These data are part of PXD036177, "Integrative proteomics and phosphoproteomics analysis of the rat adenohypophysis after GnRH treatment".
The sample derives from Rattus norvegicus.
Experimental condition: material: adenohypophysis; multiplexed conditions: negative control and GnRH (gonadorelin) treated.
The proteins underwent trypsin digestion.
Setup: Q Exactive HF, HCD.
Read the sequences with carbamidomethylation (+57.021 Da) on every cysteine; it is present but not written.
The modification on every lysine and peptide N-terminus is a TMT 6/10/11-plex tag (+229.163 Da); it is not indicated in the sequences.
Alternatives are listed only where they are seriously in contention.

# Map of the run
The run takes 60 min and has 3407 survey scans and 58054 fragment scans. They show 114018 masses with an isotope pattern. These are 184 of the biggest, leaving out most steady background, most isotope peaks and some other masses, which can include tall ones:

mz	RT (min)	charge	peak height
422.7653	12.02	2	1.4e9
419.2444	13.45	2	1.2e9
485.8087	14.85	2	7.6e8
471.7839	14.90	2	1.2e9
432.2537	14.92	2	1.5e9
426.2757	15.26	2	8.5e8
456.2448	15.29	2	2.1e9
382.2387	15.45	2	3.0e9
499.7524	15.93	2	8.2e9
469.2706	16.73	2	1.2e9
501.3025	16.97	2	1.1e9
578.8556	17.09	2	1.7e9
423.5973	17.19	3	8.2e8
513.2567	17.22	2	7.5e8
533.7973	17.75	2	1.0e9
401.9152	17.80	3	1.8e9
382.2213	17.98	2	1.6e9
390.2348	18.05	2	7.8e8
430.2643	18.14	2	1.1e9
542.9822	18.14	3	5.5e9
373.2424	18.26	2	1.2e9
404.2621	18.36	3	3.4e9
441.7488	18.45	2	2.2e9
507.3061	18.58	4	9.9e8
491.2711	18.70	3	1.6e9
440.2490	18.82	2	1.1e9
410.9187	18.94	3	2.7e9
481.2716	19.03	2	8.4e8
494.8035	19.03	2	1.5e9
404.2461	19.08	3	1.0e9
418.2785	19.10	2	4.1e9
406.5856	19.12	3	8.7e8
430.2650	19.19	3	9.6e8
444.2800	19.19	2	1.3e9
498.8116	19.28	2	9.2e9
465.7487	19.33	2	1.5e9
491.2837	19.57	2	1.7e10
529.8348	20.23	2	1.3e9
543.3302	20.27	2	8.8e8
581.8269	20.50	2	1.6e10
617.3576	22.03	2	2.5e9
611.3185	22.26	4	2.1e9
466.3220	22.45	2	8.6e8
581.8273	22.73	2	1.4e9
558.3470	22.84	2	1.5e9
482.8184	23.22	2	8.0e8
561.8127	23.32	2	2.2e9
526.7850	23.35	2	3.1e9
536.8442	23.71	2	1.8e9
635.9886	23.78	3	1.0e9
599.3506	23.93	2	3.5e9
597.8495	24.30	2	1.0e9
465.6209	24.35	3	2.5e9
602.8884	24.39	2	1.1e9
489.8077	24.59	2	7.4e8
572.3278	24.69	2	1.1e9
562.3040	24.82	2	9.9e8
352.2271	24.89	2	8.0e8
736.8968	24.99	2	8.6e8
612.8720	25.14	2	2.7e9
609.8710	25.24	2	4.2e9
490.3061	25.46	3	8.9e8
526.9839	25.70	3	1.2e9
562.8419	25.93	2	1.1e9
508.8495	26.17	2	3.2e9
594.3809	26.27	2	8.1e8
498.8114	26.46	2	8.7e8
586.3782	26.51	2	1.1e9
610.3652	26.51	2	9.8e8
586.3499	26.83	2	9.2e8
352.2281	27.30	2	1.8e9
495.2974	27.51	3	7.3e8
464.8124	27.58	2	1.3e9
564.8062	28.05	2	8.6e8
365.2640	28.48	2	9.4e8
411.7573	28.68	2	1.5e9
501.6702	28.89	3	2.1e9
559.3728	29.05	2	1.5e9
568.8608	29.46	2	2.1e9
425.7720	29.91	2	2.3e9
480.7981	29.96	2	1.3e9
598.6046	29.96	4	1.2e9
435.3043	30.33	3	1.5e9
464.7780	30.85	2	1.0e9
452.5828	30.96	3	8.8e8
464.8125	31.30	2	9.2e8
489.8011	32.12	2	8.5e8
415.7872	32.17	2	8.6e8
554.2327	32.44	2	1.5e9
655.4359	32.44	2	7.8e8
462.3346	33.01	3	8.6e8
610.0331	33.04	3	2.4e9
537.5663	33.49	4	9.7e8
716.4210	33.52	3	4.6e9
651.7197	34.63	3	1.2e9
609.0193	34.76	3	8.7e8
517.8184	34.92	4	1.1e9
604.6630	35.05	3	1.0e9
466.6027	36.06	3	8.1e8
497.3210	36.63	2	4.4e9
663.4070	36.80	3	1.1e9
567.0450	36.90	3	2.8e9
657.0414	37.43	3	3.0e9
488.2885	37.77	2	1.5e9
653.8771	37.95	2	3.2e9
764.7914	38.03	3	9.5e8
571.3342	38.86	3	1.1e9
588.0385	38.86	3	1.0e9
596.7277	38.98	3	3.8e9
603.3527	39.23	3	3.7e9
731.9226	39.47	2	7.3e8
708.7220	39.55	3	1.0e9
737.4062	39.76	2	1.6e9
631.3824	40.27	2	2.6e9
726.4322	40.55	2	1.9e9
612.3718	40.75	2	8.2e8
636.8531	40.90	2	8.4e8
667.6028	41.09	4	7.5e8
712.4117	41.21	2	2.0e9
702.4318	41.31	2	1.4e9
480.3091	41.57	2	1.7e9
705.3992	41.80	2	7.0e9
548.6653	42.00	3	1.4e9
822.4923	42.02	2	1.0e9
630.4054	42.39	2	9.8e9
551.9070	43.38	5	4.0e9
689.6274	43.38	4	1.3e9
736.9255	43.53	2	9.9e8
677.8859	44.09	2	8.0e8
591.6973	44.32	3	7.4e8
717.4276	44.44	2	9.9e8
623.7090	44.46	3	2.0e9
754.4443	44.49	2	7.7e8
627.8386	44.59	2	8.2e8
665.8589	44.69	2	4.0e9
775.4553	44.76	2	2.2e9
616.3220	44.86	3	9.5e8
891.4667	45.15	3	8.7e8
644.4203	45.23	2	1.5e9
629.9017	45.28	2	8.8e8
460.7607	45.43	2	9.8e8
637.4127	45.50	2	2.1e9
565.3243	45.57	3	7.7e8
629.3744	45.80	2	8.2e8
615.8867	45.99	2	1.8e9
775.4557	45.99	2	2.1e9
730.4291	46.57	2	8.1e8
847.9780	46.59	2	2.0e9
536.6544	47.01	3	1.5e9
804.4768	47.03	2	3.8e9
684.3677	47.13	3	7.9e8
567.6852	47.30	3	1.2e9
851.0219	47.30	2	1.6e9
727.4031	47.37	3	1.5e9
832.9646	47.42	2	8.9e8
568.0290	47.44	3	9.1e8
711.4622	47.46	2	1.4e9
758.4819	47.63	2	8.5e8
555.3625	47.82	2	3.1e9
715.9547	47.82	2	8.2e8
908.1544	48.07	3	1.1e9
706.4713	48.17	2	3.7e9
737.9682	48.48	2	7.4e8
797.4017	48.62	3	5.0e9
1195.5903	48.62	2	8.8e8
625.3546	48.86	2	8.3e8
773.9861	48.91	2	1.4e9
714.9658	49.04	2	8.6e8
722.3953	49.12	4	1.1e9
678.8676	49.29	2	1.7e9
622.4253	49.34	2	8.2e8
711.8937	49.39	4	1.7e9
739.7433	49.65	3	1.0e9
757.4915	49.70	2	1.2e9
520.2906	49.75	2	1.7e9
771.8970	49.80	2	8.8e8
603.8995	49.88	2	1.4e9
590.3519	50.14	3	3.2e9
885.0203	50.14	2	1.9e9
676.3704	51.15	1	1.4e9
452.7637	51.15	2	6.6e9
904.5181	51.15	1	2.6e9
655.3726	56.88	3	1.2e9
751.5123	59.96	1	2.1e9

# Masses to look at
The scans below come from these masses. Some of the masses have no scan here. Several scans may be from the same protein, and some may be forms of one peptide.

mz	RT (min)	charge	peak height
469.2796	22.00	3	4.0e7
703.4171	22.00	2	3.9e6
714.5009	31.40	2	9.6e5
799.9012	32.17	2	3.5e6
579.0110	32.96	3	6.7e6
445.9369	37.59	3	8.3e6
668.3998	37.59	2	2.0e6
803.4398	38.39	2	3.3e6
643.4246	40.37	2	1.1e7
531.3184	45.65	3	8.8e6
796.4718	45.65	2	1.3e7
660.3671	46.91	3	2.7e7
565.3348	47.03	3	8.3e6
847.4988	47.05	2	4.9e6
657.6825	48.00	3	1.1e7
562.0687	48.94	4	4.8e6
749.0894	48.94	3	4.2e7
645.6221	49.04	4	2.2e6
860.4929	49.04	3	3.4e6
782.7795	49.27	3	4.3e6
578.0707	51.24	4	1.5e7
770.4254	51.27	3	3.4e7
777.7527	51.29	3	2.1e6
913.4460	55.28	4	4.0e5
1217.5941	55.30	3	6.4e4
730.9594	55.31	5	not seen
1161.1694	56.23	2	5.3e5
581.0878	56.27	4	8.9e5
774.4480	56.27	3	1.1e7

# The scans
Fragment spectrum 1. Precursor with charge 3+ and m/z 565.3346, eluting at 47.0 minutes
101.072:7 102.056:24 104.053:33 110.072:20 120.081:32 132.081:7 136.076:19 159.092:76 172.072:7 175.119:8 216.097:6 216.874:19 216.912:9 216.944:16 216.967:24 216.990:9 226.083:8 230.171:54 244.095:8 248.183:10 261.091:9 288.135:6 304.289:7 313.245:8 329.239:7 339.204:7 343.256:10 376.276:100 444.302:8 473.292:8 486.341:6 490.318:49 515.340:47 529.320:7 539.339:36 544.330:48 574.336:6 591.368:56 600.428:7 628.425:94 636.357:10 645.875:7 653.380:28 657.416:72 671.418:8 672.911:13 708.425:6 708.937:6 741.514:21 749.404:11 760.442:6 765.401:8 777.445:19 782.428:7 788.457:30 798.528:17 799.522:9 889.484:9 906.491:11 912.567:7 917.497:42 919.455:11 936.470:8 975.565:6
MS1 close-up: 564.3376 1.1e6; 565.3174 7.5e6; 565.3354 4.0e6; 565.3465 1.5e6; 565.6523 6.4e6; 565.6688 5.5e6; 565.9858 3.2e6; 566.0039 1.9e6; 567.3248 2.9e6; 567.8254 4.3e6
First choice: LTALLGNENYK [99%]
Interpreted peaks: 376.276 y1, 539.339 y2, 653.380 y3, 782.428 y4, 343.256 b1, 444.302 b2, 515.340 b3, 628.425 b4, 741.514 b5, 798.528 b6, 912.567 b7, 636.357 y3-17, 765.401 y4-17, 936.470 y6-17, 600.428 a4, 102.056 imm E, 136.076 imm Y, 230.171 tag ion
Further peaks fit a co-eluting peptide: VSQLMEWTNK, charge 3, m/z 565.32; its peaks: 490.318 y2, 544.330 b3, 591.368 y3, 657.416 b4, 777.445 y4, 788.457 b5, 906.491 y5, 917.497 b6

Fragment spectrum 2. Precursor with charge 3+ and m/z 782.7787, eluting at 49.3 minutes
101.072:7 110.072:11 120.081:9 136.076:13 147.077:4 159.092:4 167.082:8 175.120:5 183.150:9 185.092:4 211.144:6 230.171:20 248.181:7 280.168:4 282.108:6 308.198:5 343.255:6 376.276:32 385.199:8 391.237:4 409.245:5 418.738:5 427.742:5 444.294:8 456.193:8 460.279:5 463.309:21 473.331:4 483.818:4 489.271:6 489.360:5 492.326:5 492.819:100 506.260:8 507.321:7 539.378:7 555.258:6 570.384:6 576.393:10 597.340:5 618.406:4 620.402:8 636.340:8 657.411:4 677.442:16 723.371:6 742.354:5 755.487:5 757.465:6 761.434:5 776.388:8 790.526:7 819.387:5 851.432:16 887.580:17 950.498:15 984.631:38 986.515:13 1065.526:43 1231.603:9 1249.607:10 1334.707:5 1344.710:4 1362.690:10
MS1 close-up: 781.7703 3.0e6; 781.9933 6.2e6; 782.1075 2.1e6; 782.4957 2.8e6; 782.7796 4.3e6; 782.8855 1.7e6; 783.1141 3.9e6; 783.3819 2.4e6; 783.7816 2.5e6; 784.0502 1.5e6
First choice: MQFSQVDPSLPPLTISK [99%]
Interpreted peaks: 376.276 y1, 463.309 y2, 576.393 y3, 677.442 y4, 790.526 y5, 887.580 y6, 444.294 y6^2+, 984.631 y7, 492.819 y7^2+, 489.271 b2, 636.340 b3, 723.371 b4, 851.432 b5, 950.498 b6, 1065.526 b7, 1249.607 b9, 1362.690 b10, 483.818 y7-18^2+, 1231.603 b9-18, 1334.707 a10, 167.082 internal PS-18, 183.150 internal LP-28, 185.092 internal PS, 211.144 internal LP, 308.198 internal LPP, 409.245 internal PPLT, 101.072 imm Q, 120.081 imm F, 230.171 tag ion

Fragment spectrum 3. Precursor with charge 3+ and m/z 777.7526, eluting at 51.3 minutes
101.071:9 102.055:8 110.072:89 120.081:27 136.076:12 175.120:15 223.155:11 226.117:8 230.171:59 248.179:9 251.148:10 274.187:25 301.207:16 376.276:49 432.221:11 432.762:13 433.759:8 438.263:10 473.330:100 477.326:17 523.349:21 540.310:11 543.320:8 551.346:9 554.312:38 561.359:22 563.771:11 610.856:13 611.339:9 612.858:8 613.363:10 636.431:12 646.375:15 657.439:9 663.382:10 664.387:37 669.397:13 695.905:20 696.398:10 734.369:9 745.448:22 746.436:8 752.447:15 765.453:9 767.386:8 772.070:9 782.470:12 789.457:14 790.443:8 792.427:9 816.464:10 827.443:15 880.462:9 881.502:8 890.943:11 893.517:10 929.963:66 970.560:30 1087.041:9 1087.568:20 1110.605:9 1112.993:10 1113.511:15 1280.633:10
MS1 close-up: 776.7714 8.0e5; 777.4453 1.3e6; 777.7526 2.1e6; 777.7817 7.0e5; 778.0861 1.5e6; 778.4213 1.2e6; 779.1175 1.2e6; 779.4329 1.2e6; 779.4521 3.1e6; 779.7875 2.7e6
First choice: AHLLAEVIENLECDPK with a sodium ion in place of a proton (+21.982 Da); the site is not settled [90%]
Interpreted peaks: 376.276 y1, 473.330 y2, 563.771 y7^2+, 734.369 y10^2+, 890.943 y13^2+, 301.207 b1, 438.263 b2, 551.346 b3, 432.762 b6^2+, 792.427 b12^2+, 929.963 b14^2+, 523.349 a3, 772.070 precursor-17^3+, 102.055 imm E, 110.072 imm H, 230.171 tag ion

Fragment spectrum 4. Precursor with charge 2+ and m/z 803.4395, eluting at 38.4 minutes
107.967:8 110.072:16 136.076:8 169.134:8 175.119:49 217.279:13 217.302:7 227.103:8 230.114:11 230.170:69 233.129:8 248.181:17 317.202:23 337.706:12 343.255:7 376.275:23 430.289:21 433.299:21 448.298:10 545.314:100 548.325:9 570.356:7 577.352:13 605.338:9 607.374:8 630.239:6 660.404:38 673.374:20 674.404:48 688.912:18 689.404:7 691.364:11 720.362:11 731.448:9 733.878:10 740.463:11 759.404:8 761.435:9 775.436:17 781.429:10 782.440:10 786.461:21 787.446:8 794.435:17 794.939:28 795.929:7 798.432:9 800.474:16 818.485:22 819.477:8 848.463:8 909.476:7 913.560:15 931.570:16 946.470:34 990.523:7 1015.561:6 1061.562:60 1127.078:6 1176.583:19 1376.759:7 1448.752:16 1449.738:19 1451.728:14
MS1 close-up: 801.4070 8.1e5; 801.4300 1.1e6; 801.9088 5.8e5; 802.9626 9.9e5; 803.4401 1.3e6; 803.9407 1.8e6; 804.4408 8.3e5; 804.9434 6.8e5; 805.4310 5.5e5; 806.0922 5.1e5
First choice: SLN(deam)ANTDITSLAR [99%]
Interpreted peaks: 175.119 y1, 660.404 y6, 775.436 y7, 990.523 y9, 1061.562 y10, 1176.583 y11, 317.202 b1, 430.289 b2, 545.314 b3, 946.470 b7, 794.435 precursor-18^2+, 230.170 tag ion, 794.939 precursor-18^2+ M+1

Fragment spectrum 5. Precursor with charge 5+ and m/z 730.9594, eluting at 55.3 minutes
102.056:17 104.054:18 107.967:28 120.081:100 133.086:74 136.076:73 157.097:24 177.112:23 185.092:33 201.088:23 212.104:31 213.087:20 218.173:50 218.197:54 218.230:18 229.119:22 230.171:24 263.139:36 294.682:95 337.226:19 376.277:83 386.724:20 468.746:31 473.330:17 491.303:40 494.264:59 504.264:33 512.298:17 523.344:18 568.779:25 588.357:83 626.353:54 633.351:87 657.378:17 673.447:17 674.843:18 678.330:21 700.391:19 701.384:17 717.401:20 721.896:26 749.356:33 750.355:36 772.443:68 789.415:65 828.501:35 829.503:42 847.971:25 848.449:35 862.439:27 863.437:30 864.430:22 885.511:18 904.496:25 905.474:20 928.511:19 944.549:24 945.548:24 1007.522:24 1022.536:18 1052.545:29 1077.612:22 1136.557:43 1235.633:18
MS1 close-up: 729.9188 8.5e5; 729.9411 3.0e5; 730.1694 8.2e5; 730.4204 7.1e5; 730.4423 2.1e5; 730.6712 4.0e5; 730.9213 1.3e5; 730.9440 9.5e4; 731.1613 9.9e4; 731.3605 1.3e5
First choice: NPANYFAEVEQMAFDPSNMPPGIEPSPDK [90%]
Interpreted peaks: 376.277 y1, 491.303 y2, 588.357 y3, 294.682 y3^2+, 772.443 y5, 386.724 y5^2+, 633.351 y10^2+, 512.298 b3, 626.353 b4, 789.415 b5, 1007.522 b7, 1136.557 b8, 1235.633 b9, 657.378 y4-18, 157.097 internal PS-28, 185.092 internal PS, 201.088 internal AE, 213.087 internal DP, 229.119 internal EV, 494.264 internal PPGIE, 102.056 imm E, 104.054 imm M, 120.081 imm F, 136.076 imm Y, 230.171 tag ion

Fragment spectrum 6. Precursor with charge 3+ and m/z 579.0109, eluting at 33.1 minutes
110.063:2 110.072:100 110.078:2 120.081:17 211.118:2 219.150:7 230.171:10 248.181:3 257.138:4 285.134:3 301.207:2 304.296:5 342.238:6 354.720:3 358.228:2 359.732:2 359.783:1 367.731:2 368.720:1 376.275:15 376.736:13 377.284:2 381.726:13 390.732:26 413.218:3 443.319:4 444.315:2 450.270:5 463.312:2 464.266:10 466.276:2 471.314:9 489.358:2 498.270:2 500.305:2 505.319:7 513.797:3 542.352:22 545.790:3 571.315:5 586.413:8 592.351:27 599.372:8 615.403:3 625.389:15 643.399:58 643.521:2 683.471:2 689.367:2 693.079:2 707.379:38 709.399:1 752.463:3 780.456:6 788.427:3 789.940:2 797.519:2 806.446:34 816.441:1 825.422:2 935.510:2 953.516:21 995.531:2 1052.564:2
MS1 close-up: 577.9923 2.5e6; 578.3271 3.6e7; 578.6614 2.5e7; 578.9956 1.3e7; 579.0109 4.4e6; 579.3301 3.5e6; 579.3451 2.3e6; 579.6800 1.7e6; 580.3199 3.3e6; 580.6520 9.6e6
First choice: LHSEELGGPPLK [99%]
Interpreted peaks: 376.275 y1, 489.358 y2, 586.413 y3, 683.471 y4, 342.238 y4^2+, 797.519 y6, 825.422 b5, 413.218 b5^2+, 995.531 b7, 498.270 b7^2+, 1052.564 b8, 110.072 imm H, 230.171 tag ion
Further peaks fit a co-eluting peptide: AGIATHFVDSEK, charge 3, m/z 578.33; its peaks: 358.228 b2, 471.314 b3, 505.319 y2, 542.352 b4, 592.351 y3, 643.399 b5, 707.379 y4, 780.456 b6, 806.446 y5, 953.516 y6

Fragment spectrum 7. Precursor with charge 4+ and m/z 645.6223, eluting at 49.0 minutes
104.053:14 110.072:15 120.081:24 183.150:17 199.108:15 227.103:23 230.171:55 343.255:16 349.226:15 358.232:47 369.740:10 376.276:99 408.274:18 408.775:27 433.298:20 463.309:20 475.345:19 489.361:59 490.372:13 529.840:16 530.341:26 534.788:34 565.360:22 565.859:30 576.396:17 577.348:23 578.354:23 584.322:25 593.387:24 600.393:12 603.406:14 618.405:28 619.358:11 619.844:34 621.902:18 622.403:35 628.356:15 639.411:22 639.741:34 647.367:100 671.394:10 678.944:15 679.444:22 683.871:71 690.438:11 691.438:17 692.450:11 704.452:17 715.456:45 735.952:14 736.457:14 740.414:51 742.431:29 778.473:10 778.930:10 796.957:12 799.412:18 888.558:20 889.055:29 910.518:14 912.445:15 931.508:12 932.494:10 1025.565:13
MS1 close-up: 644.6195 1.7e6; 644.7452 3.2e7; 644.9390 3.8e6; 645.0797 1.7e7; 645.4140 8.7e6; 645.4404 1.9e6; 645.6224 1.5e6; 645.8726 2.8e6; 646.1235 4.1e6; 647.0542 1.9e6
First choice: TPFQVEHVAQLLTGNPELK [99%]
Interpreted peaks: 376.276 y1, 489.361 y2, 618.405 y3, 715.456 y4, 358.232 y4^2+, 931.508 b6, 534.788 b7^2+, 584.322 b8^2+, 619.844 b9^2+, 683.871 b10^2+, 740.414 b11^2+, 796.957 b12^2+, 600.393 y3-18, 349.226 y4-18^2+, 110.072 imm H, 120.081 imm F, 230.171 tag ion

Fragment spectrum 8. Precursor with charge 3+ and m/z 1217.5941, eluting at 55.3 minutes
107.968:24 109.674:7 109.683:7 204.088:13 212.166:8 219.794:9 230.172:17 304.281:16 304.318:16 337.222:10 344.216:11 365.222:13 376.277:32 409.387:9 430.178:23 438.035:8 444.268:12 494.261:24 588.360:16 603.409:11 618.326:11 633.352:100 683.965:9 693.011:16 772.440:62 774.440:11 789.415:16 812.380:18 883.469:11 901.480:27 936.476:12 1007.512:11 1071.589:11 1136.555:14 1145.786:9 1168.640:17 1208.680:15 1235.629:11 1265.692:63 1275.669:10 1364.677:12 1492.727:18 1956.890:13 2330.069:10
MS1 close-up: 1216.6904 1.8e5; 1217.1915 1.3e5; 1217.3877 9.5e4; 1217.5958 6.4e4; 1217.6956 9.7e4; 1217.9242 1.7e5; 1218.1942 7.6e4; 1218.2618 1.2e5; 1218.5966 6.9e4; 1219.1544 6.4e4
Same neutral mass as scan 5, at another charge and at about the same time. Recurring here: that scan's b5, b7, b8, b9, y1, y3, y5 and y10^2+.
First choice: NPANYFAEVEQMAFDPSNMPPGIEPSPDK [99%]
Interpreted peaks: 376.277 y1, 588.360 y3, 772.440 y5, 901.480 y6, 1071.589 y8, 1168.640 y9, 1265.692 y10, 633.352 y10^2+, 344.216 b1, 789.415 b5, 936.476 b6, 1007.512 b7, 1136.555 b8, 1235.629 b9, 1364.677 b10, 1492.727 b11, 1956.890 b15, 883.469 y6-18, 430.178 internal PSNM, 494.261 internal PPGIE, 230.172 tag ion

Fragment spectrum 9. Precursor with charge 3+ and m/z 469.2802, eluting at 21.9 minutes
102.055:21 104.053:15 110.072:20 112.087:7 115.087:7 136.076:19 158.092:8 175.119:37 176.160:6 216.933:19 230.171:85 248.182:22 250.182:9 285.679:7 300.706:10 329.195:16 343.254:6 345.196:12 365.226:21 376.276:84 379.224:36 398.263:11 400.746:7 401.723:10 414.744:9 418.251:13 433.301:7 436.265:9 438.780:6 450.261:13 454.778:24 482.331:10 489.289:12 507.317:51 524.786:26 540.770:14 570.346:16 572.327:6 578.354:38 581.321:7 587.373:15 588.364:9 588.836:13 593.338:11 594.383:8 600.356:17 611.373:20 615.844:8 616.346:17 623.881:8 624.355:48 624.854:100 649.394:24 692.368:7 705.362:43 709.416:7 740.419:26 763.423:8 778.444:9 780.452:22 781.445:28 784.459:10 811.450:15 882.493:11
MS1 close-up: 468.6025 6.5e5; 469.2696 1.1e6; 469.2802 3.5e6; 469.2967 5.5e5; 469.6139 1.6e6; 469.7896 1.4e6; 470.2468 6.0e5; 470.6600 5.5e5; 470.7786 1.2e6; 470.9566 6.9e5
First choice: LREEAAMK [99%]
Interpreted peaks: 376.276 y1, 507.317 y2, 578.354 y3, 649.394 y4, 343.254 b1, 250.182 b2^2+, 379.224 b4^2+, 414.744 b5^2+, 450.261 b6^2+, 482.331 b2-17, 611.373 b3-17, 740.419 b4-17, 811.450 b5-17, 882.493 b6-17, 102.055 imm E, 104.053 imm M, 112.087 imm R-17, 230.171 tag ion

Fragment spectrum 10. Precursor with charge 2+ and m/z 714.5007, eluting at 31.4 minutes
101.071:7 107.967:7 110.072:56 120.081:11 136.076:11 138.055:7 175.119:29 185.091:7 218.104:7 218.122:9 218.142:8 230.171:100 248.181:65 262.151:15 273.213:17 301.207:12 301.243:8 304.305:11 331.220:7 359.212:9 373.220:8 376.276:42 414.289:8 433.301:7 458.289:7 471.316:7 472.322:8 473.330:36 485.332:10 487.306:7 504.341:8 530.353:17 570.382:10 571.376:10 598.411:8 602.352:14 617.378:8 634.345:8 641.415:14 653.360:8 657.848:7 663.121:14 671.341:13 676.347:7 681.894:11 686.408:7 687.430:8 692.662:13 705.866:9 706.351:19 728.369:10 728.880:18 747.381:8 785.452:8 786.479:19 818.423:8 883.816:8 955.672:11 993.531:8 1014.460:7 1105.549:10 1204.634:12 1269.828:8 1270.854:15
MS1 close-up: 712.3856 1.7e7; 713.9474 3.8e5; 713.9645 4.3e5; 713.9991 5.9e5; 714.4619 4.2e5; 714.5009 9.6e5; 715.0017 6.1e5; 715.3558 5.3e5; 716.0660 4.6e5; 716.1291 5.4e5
First choice: ALAIKPK [99%]
Interpreted peaks: 376.276 y1, 473.330 y2, 301.207 b1, 414.289 b2, 485.332 b3, 598.411 b4, 955.672 b5, 273.213 a1, 230.171 tag ion

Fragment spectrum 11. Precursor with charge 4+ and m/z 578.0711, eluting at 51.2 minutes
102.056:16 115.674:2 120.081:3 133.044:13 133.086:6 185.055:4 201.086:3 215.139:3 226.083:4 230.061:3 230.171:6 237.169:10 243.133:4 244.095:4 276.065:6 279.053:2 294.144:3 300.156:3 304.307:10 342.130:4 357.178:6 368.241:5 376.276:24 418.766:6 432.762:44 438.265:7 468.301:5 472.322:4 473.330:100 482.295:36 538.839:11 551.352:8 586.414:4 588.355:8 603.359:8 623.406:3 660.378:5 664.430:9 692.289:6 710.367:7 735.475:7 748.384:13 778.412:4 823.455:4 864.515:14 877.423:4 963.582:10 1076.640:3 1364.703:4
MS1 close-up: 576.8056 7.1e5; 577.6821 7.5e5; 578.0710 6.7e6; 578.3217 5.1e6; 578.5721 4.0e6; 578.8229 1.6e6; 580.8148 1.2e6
Compared with scan 3, this peptide measures about 21.98 Da lighter. The peaks in common include that scan's b2, b3, b6^2+, y1 and y2.
First choice: AHLLAEVIENLECDPK [99%]
Interpreted peaks: 376.276 y1, 473.330 y2, 237.169 y2^2+, 588.355 y3, 748.384 y4, 877.423 y5, 438.265 b2, 551.352 b3, 664.430 b4, 735.475 b5, 368.241 b5^2+, 864.515 b6, 432.762 b6^2+, 963.582 b7, 482.295 b7^2+, 538.839 b8^2+, 603.359 b9^2+, 660.378 b10^2+, 201.086 internal AE, 215.139 internal IE-28, 226.083 internal EN-18, 243.133 internal IE, 244.095 internal EN, 276.065 internal CD, 300.156 internal AEV, 357.178 internal IEN, 102.056 imm E, 133.044 imm C(cam), 230.171 tag ion

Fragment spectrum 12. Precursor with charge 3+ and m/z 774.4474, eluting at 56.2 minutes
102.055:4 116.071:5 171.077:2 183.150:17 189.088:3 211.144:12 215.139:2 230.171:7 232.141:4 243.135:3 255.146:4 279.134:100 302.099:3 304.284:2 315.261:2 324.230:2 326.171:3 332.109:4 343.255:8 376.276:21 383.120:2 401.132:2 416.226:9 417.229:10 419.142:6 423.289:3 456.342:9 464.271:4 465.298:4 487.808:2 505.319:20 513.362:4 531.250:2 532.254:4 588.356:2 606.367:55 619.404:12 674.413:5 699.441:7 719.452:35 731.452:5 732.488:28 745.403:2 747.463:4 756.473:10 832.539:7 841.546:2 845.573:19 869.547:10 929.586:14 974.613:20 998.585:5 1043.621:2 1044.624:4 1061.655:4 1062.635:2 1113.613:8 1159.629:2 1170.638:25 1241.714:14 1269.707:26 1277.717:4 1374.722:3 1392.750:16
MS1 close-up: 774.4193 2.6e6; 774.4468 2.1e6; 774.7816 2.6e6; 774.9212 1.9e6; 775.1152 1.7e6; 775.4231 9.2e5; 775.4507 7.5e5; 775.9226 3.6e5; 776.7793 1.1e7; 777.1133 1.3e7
First choice: LLYLLESTDDPIITEK [99%]
Interpreted peaks: 376.276 y1, 505.319 y2, 606.367 y3, 719.452 y4, 832.539 y5, 929.586 y6, 465.298 y6^2+, 1044.624 y7, 343.255 b1, 456.342 b2, 619.404 b3, 732.488 b4, 845.573 b5, 974.613 b6, 1061.655 b7, 1277.717 b9, 1392.750 b10, 588.356 y3-18, 315.261 a1, 171.077 internal ST-18, 183.150 internal PI-28, 189.088 internal ST, 211.144 internal PI, 215.139 internal IT, 243.135 internal LE, 324.230 internal PII, 326.171 internal DPI, 332.109 internal TDD, 419.142 internal STDD, 102.055 imm E, 230.171 tag ion

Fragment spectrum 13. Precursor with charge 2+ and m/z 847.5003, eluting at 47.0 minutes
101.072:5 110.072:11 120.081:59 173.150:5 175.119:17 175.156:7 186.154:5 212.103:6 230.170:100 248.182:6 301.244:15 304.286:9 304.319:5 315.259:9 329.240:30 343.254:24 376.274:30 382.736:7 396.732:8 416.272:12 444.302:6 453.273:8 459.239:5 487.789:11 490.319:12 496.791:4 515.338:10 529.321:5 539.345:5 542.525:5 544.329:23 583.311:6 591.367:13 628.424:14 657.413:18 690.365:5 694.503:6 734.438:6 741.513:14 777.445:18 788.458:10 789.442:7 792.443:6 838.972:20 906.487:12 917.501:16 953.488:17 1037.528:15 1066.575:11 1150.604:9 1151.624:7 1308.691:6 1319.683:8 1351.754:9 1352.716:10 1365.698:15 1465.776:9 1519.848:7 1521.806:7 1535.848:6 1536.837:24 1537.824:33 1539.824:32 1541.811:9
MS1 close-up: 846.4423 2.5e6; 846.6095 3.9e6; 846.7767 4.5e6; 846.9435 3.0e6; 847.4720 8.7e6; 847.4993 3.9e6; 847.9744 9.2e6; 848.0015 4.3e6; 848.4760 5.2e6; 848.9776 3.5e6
Same neutral mass as scan 1, at another charge and at about the same time. Recurring here: that scan's b1, b2, b3, b4, b5, y1 and y2.
First choice: LTALLGNENYK [99%]
Interpreted peaks: 376.274 y1, 539.345 y2, 953.488 y6, 1066.575 y7, 1351.754 y10, 343.254 b1, 444.302 b2, 515.338 b3, 628.424 b4, 741.513 b5, 315.259 a1, 838.972 precursor-17^2+, 230.170 tag ion
Further peaks fit a co-eluting peptide: VSQLMEWTNK, charge 2, m/z 847.47; its peaks: 416.272 b2, 490.319 y2, 544.329 b3, 591.367 y3, 657.413 b4, 777.445 y4, 788.458 b5, 906.487 y5, 917.501 b6, 1037.528 y6, 1365.698 y9

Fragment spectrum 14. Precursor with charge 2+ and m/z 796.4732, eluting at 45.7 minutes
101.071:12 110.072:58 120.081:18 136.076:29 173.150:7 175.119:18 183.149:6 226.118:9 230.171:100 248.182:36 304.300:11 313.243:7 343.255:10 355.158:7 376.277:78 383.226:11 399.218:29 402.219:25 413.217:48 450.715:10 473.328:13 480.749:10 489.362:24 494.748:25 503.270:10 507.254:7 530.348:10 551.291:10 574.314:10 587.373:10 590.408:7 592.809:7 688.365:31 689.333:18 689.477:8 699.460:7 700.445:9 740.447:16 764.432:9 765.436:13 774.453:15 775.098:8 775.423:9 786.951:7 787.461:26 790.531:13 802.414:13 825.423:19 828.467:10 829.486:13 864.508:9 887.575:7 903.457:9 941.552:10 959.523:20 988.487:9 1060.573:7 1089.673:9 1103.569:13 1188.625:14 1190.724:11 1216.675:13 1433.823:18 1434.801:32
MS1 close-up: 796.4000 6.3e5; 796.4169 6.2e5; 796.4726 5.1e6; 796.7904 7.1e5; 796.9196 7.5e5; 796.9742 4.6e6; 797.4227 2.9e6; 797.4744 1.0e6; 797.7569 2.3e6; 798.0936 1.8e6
First choice: GDTGEITSLLK [99%]
Interpreted peaks: 376.277 y1, 489.362 y2, 689.477 y4, 790.531 y5, 1089.673 y8, 1190.724 y9, 402.219 b2, 503.270 b3, 689.333 b5, 802.414 b6, 903.457 b7, 1103.569 b9, 1216.675 b10, 787.461 precursor-18^2+, 230.171 tag ion

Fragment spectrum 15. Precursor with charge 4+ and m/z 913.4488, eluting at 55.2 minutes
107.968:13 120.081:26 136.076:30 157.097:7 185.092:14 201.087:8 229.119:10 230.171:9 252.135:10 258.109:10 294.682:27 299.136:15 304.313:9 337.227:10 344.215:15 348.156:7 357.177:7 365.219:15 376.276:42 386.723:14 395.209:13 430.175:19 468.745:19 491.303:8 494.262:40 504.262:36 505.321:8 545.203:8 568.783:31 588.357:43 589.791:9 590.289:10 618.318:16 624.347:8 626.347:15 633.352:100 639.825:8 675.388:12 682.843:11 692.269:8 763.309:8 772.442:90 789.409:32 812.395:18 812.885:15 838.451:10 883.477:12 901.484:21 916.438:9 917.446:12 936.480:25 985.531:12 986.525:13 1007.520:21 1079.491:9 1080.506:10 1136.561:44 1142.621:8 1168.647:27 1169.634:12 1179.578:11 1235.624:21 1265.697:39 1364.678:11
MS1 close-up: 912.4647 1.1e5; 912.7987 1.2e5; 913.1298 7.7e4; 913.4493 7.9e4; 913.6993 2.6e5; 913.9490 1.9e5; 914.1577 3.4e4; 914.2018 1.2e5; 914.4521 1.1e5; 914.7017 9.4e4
Same neutral mass as scan 5, in a different charge state and at about the same time. The peaks in common include scan 5's b9, y1, y2, y3, y3^2+, y5, y5^2+ and y10^2+.
First choice: NPANYFAEVEQMAFDPSNMPPGIEPSPDK [99%]
Interpreted peaks: 376.276 y1, 491.303 y2, 588.357 y3, 294.682 y3^2+, 675.388 y4, 772.442 y5, 386.723 y5^2+, 901.484 y6, 1168.647 y9, 1265.697 y10, 633.352 y10^2+, 344.215 b1, 626.347 b4, 789.409 b5, 936.480 b6, 1007.520 b7, 1136.561 b8, 1235.624 b9, 1364.678 b10, 883.477 y6-18, 624.347 y10-18^2+, 157.097 internal PS-28, 185.092 internal PS, 201.087 internal AE, 229.119 internal EV, 252.135 internal PPG, 258.109 internal EQ, 299.136 internal PSN, 348.156 internal FAE, 357.177 internal VEQ, 365.219 internal PPGI, 430.175 internal PSNM, 494.262 internal PPGIE, 120.081 imm F, 136.076 imm Y, 230.171 tag ion

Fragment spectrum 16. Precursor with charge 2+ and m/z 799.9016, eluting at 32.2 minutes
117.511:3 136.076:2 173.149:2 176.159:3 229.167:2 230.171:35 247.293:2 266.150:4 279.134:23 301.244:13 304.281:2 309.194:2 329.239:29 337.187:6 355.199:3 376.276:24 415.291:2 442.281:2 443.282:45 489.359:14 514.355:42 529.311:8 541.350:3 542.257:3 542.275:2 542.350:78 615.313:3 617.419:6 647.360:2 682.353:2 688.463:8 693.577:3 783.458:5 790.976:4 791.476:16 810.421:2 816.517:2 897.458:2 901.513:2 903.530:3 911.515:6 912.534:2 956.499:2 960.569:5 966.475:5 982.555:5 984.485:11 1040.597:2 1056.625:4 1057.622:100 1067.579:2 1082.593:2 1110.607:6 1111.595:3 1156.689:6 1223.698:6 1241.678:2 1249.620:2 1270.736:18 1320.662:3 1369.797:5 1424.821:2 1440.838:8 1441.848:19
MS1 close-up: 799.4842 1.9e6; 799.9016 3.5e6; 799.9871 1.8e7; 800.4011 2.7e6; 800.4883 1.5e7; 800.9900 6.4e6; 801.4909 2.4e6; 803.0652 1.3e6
First choice: TTAGSYSSPPAAPY [70%]
Interpreted peaks: 279.134 y2, 615.313 y6, 647.360 b5, 810.421 b6, 897.458 b7, 984.485 b8, 1249.620 b11, 1320.662 b12, 966.475 b8-18, 136.076 imm Y, 230.171 tag ion

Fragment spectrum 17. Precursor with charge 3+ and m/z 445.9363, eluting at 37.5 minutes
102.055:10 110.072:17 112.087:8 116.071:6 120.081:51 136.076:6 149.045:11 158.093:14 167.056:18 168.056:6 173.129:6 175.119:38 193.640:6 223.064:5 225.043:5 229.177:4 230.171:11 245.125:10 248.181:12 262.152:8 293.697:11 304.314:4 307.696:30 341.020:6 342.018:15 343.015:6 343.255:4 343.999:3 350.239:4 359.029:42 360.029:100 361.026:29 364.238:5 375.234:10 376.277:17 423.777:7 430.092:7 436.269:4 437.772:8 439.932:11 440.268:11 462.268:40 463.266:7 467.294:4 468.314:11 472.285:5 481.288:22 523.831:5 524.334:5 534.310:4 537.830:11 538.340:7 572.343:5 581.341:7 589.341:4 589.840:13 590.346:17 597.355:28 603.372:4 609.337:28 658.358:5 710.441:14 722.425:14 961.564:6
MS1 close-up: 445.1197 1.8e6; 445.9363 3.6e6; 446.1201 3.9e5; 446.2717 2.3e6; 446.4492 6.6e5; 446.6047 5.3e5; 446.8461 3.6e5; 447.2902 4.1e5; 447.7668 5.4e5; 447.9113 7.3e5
First choice: RVELFSLSR [99%]
Interpreted peaks: 175.119 y1, 262.152 y2, 375.234 y3, 462.268 y4, 609.337 y5, 722.425 y6, 193.640 b1^2+, 307.696 b3^2+, 364.238 b4^2+, 437.772 b5^2+, 961.564 b6, 481.288 b6^2+, 537.830 b7^2+, 581.341 b8^2+, 158.093 y1-17, 245.125 y2-17, 468.314 b2-17, 597.355 b3-17, 710.441 b4-17, 472.285 b6-18^2+, 572.343 b8-18^2+, 439.932 precursor-18^3+, 102.055 imm E, 112.087 imm R-17, 120.081 imm F, 230.171 tag ion, 440.268 precursor-18^3+ M+1

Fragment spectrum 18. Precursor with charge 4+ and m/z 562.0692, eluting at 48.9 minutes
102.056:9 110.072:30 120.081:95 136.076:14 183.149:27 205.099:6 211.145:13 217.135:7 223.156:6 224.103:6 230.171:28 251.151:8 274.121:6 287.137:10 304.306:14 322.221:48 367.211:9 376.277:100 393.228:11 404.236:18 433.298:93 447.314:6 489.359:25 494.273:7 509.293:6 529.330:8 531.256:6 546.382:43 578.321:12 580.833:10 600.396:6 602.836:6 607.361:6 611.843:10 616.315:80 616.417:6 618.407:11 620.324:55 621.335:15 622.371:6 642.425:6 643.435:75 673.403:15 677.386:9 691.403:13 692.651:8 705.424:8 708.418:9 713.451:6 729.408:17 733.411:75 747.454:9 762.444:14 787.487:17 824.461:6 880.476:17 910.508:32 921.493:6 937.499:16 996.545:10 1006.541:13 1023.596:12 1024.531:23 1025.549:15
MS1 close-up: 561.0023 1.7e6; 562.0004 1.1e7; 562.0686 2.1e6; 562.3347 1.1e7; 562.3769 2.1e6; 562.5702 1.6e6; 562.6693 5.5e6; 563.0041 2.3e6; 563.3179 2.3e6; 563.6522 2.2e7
First choice: SSPDLTGVVHIYEELK [99%]
Interpreted peaks: 376.277 y1, 489.359 y2, 618.407 y3, 747.454 y4, 910.508 y5, 1023.596 y6, 580.833 y7^2+, 708.418 y10^2+, 404.236 b2, 616.315 b4, 729.408 b5, 611.843 b10^2+, 600.396 y3-18, 602.836 b10-18^2+, 393.228 internal GVVH, 102.056 imm E, 110.072 imm H, 136.076 imm Y, 230.171 tag ion

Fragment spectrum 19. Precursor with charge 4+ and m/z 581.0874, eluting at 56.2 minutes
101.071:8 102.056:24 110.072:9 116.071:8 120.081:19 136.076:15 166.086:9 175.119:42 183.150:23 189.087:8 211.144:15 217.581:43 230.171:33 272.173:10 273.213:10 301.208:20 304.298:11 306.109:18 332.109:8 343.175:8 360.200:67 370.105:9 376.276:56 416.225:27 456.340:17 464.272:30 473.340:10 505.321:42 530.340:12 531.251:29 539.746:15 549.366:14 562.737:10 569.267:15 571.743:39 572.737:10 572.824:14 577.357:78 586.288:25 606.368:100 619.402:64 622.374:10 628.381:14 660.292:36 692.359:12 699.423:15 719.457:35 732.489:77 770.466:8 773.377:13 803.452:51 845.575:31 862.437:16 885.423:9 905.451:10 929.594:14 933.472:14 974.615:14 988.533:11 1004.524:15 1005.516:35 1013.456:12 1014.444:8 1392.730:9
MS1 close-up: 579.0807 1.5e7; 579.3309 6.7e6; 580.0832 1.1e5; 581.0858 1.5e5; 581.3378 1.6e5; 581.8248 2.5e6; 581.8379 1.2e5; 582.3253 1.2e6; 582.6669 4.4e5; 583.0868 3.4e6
The same neutral mass as scan 12, at another charge and at about the same time. The peaks in common include that scan's b4, b5, b6, y1, y2, y3, y4 and y6.
First choice: LLYLLESTDDPIITEK [99%]
Interpreted peaks: 376.276 y1, 505.321 y2, 606.368 y3, 719.457 y4, 929.594 y6, 456.340 b2, 619.402 b3, 732.489 b4, 845.575 b5, 974.615 b6, 332.109 internal TDD, 102.056 imm E, 136.076 imm Y, 230.171 tag ion
Further peaks fit a co-eluting peptide: AYIPEGQR, charge 2, m/z 581.83; its peaks: 175.119 y1, 360.200 y3, 464.272 b2, 577.357 b3, 803.452 b5, 988.533 b7

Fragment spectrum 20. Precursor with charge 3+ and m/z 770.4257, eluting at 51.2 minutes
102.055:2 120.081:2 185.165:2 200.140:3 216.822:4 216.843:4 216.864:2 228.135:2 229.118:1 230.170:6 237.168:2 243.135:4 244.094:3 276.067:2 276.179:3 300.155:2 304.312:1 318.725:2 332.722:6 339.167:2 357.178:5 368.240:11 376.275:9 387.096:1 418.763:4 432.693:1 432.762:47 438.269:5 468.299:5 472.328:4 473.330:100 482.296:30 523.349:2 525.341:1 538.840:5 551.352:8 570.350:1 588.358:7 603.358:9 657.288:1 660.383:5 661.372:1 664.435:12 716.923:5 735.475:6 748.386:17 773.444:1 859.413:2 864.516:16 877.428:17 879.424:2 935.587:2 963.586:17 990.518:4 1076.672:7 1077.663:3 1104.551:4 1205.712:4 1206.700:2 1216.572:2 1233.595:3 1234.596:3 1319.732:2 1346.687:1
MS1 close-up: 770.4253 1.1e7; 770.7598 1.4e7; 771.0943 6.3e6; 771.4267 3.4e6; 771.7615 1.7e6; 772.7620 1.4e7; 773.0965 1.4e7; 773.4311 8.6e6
Same neutral mass as scan 11, in a different charge state and at about the same time. The peaks in common include scan 11's b9^2+, b10^2+, y1, y2, y2^2+, y3, y4 and y5.
First choice: AHLLAEVIENLECDPK [99%]
Interpreted peaks: 376.275 y1, 473.330 y2, 237.168 y2^2+, 588.358 y3, 748.386 y4, 877.428 y5, 990.518 y6, 1104.551 y7, 1233.595 y8, 1346.687 y9, 438.269 b2, 551.352 b3, 276.179 b3^2+, 664.435 b4, 332.722 b4^2+, 735.475 b5, 368.240 b5^2+, 864.516 b6, 432.762 b6^2+, 963.586 b7, 482.296 b7^2+, 1076.672 b8, 538.840 b8^2+, 1205.712 b9, 603.358 b9^2+, 660.383 b10^2+, 716.923 b11^2+, 570.350 y3-18, 859.413 y5-18, 1216.572 y8-17, 935.587 a7, 200.140 internal NL-28, 228.135 internal NL, 229.118 internal EV, 243.135 internal IE, 244.094 internal EN, 276.067 internal CD, 300.155 internal AEV, 339.167 internal IEN-18, 357.178 internal IEN, 102.055 imm E, 230.170 tag ion, 1234.596 y8 M+1

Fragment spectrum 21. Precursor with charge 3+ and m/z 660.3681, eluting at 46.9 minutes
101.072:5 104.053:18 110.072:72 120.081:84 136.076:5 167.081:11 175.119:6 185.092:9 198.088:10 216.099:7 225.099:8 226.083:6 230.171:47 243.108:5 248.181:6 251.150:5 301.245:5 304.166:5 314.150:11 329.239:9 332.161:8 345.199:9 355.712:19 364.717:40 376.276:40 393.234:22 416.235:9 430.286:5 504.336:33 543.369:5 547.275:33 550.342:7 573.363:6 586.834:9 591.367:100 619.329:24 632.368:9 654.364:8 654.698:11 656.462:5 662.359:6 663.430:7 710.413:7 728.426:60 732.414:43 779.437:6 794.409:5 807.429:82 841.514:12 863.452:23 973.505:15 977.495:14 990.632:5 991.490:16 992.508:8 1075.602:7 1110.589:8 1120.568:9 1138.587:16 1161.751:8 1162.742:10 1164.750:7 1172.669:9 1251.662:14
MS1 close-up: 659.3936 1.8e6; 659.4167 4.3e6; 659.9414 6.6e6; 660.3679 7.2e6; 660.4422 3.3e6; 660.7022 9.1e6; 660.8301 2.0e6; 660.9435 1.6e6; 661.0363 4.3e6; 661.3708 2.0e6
First choice: DAMLFPSFIHSQK [99%]
Interpreted peaks: 376.276 y1, 504.336 y2, 591.367 y3, 728.426 y4, 364.717 y4^2+, 841.514 y5, 1172.669 y8, 586.834 y8^2+, 345.199 b1, 416.235 b2, 547.275 b3, 807.429 b5, 1138.587 b8, 1251.662 b9, 710.413 y4-18, 355.712 y4-18^2+, 973.505 b7-18, 1120.568 b8-18, 779.437 a5, 1110.589 a8, 654.364 precursor-18^3+, 654.698 precursor-17^3+, 167.081 internal PS-18, 185.092 internal PS, 198.088 internal SQ-18, 216.099 internal SQ, 225.099 internal HS, 251.150 internal IH, 314.150 internal FPS-18, 332.161 internal FPS, 101.072 imm Q, 104.053 imm M, 110.072 imm H, 120.081 imm F, 230.171 tag ion

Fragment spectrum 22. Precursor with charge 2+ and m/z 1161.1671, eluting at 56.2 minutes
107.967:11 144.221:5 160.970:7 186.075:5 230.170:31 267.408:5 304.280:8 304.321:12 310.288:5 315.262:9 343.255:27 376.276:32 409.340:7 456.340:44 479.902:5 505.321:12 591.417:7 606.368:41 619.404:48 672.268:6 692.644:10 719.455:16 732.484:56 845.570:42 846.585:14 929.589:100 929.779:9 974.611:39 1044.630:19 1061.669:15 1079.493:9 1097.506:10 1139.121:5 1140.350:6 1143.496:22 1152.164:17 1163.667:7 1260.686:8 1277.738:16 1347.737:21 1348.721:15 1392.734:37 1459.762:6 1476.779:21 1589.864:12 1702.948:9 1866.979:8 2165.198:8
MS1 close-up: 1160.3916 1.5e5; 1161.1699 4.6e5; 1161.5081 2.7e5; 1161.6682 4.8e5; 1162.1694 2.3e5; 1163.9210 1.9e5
Same neutral mass as scan 12, in a different charge state and at about the same time. Shared peaks include scan 12's b9, b10, y1, y2, y3, y4, y6 and y7.
First choice: LLYLLESTDDPIITEK [99%]
Interpreted peaks: 376.276 y1, 505.321 y2, 606.368 y3, 719.455 y4, 929.589 y6, 1044.630 y7, 1260.686 y9, 1347.737 y10, 1476.779 y11, 1589.864 y12, 1702.948 y13, 343.255 b1, 456.340 b2, 619.404 b3, 732.484 b4, 845.570 b5, 974.611 b6, 1277.738 b9, 1392.734 b10, 1459.762 y11-17, 315.262 a1, 591.417 a3, 1152.164 precursor-18^2+, 230.170 tag ion

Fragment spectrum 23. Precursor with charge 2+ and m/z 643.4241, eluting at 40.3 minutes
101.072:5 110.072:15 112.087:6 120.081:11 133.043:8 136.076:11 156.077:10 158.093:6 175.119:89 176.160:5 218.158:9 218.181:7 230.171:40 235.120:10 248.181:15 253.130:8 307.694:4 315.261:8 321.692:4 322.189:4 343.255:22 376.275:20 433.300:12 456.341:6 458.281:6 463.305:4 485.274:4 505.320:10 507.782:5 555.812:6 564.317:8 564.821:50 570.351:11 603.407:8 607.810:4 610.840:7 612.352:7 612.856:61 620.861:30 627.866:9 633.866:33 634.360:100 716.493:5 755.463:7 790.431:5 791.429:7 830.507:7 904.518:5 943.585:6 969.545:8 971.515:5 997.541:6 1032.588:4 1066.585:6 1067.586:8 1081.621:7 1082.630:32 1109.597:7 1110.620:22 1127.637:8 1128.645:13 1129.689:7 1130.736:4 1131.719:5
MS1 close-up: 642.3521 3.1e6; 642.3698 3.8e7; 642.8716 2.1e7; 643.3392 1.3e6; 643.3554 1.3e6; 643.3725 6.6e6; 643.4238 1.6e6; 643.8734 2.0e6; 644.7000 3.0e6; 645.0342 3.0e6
First choice: IIFLHGK [80%] or LLFLHGK [10%]
The sequence fits with Ile and with Leu.
Interpreted peaks under the best match: 376.275 y1, 433.300 y2, 570.351 y3, 830.507 y5, 943.585 y6, 343.255 b1, 456.341 b2, 603.407 b3, 716.493 b4, 315.261 a1, 110.072 imm H, 120.081 imm F, 230.171 tag ion

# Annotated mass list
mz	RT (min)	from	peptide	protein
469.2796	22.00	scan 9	LREEAAMK	Fam162a
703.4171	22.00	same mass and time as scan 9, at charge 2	LREEAAMK	Fam162a
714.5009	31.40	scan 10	ALAIKPK	Armc10
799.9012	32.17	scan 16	TTAGSYSSPPAAPY (uncertain)	Tom1l2, if the peptide is right
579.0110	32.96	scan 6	LHSEELGGPPLK	Nab2
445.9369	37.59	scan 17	RVELFSLSR	Nab2
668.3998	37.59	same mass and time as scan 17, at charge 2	RVELFSLSR	Nab2
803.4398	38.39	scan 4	SLN(deam)ANTDITSLAR	Kifap3
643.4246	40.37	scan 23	IIFLHGK (I or L uncertain)	Dcps
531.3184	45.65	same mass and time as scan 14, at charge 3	GDTGEITSLLK	Nab2
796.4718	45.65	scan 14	GDTGEITSLLK	Nab2
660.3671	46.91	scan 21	DAMLFPSFIHSQK	Cat
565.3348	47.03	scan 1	LTALLGNENYK	Kifap3
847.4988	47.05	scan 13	LTALLGNENYK	Kifap3
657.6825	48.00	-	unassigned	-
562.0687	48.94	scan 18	SSPDLTGVVHIYEELK	Tom1l2
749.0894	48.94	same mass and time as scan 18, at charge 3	SSPDLTGVVHIYEELK	Tom1l2
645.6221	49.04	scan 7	TPFQVEHVAQLLTGNPELK	Dcps
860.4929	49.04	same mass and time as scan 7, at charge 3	TPFQVEHVAQLLTGNPELK	Dcps
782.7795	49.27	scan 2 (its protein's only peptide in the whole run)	MQFSQVDPSLPPLTISK	Inpp5b (rests on one peptide)
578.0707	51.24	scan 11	AHLLAEVIENLECDPK	Dcps
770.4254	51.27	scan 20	AHLLAEVIENLECDPK	Dcps
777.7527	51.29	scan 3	AHLLAEVIENLECDPK with a sodium ion in place of a proton (+21.982 Da) (unlocalised)	Dcps
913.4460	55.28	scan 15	NPANYFAEVEQMAFDPSNMPPGIEPSPDK	Cat
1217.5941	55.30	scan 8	NPANYFAEVEQMAFDPSNMPPGIEPSPDK	Cat
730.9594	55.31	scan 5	NPANYFAEVEQMAFDPSNMPPGIEPSPDK	Cat
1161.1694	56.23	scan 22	LLYLLESTDDPIITEK	Armc10
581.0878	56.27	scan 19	LLYLLESTDDPIITEK	Armc10
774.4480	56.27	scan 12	LLYLLESTDDPIITEK	Armc10

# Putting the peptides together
- Scans 1, 4 and 13: 2 peptides of Kinesin-associated protein 3 (Kifap3, A0A0G2K0P1). These scans cover residues 76-88 and 435-445 of its 838 residues.
- Scans 3, 7, 11, 20 and 23: 3 peptides of m7GpppX diphosphatase (Dcps, Q8K4F7). These scans cover residues 60-66, 86-104 and 294-309 of its 336 residues.
- Scans 5, 8, 15 and 21: 2 peptides of Catalase (Cat, P04762). These scans cover residues 157-169 and 321-349 of its 527 residues.
- Scans 6, 14 and 17: 3 peptides of Ngfi-A binding protein 2, isoform CRA_a (Nab2, A6HQW5). These scans cover residues 259-269, 340-348 and 365-376 of its 525 residues.
- Scans 10, 12, 19 and 22: 2 peptides of Armadillo repeat-containing protein 10 (Armc10, B1WBW4). These scans cover residues 64-79 and 299-305 of its 306 residues.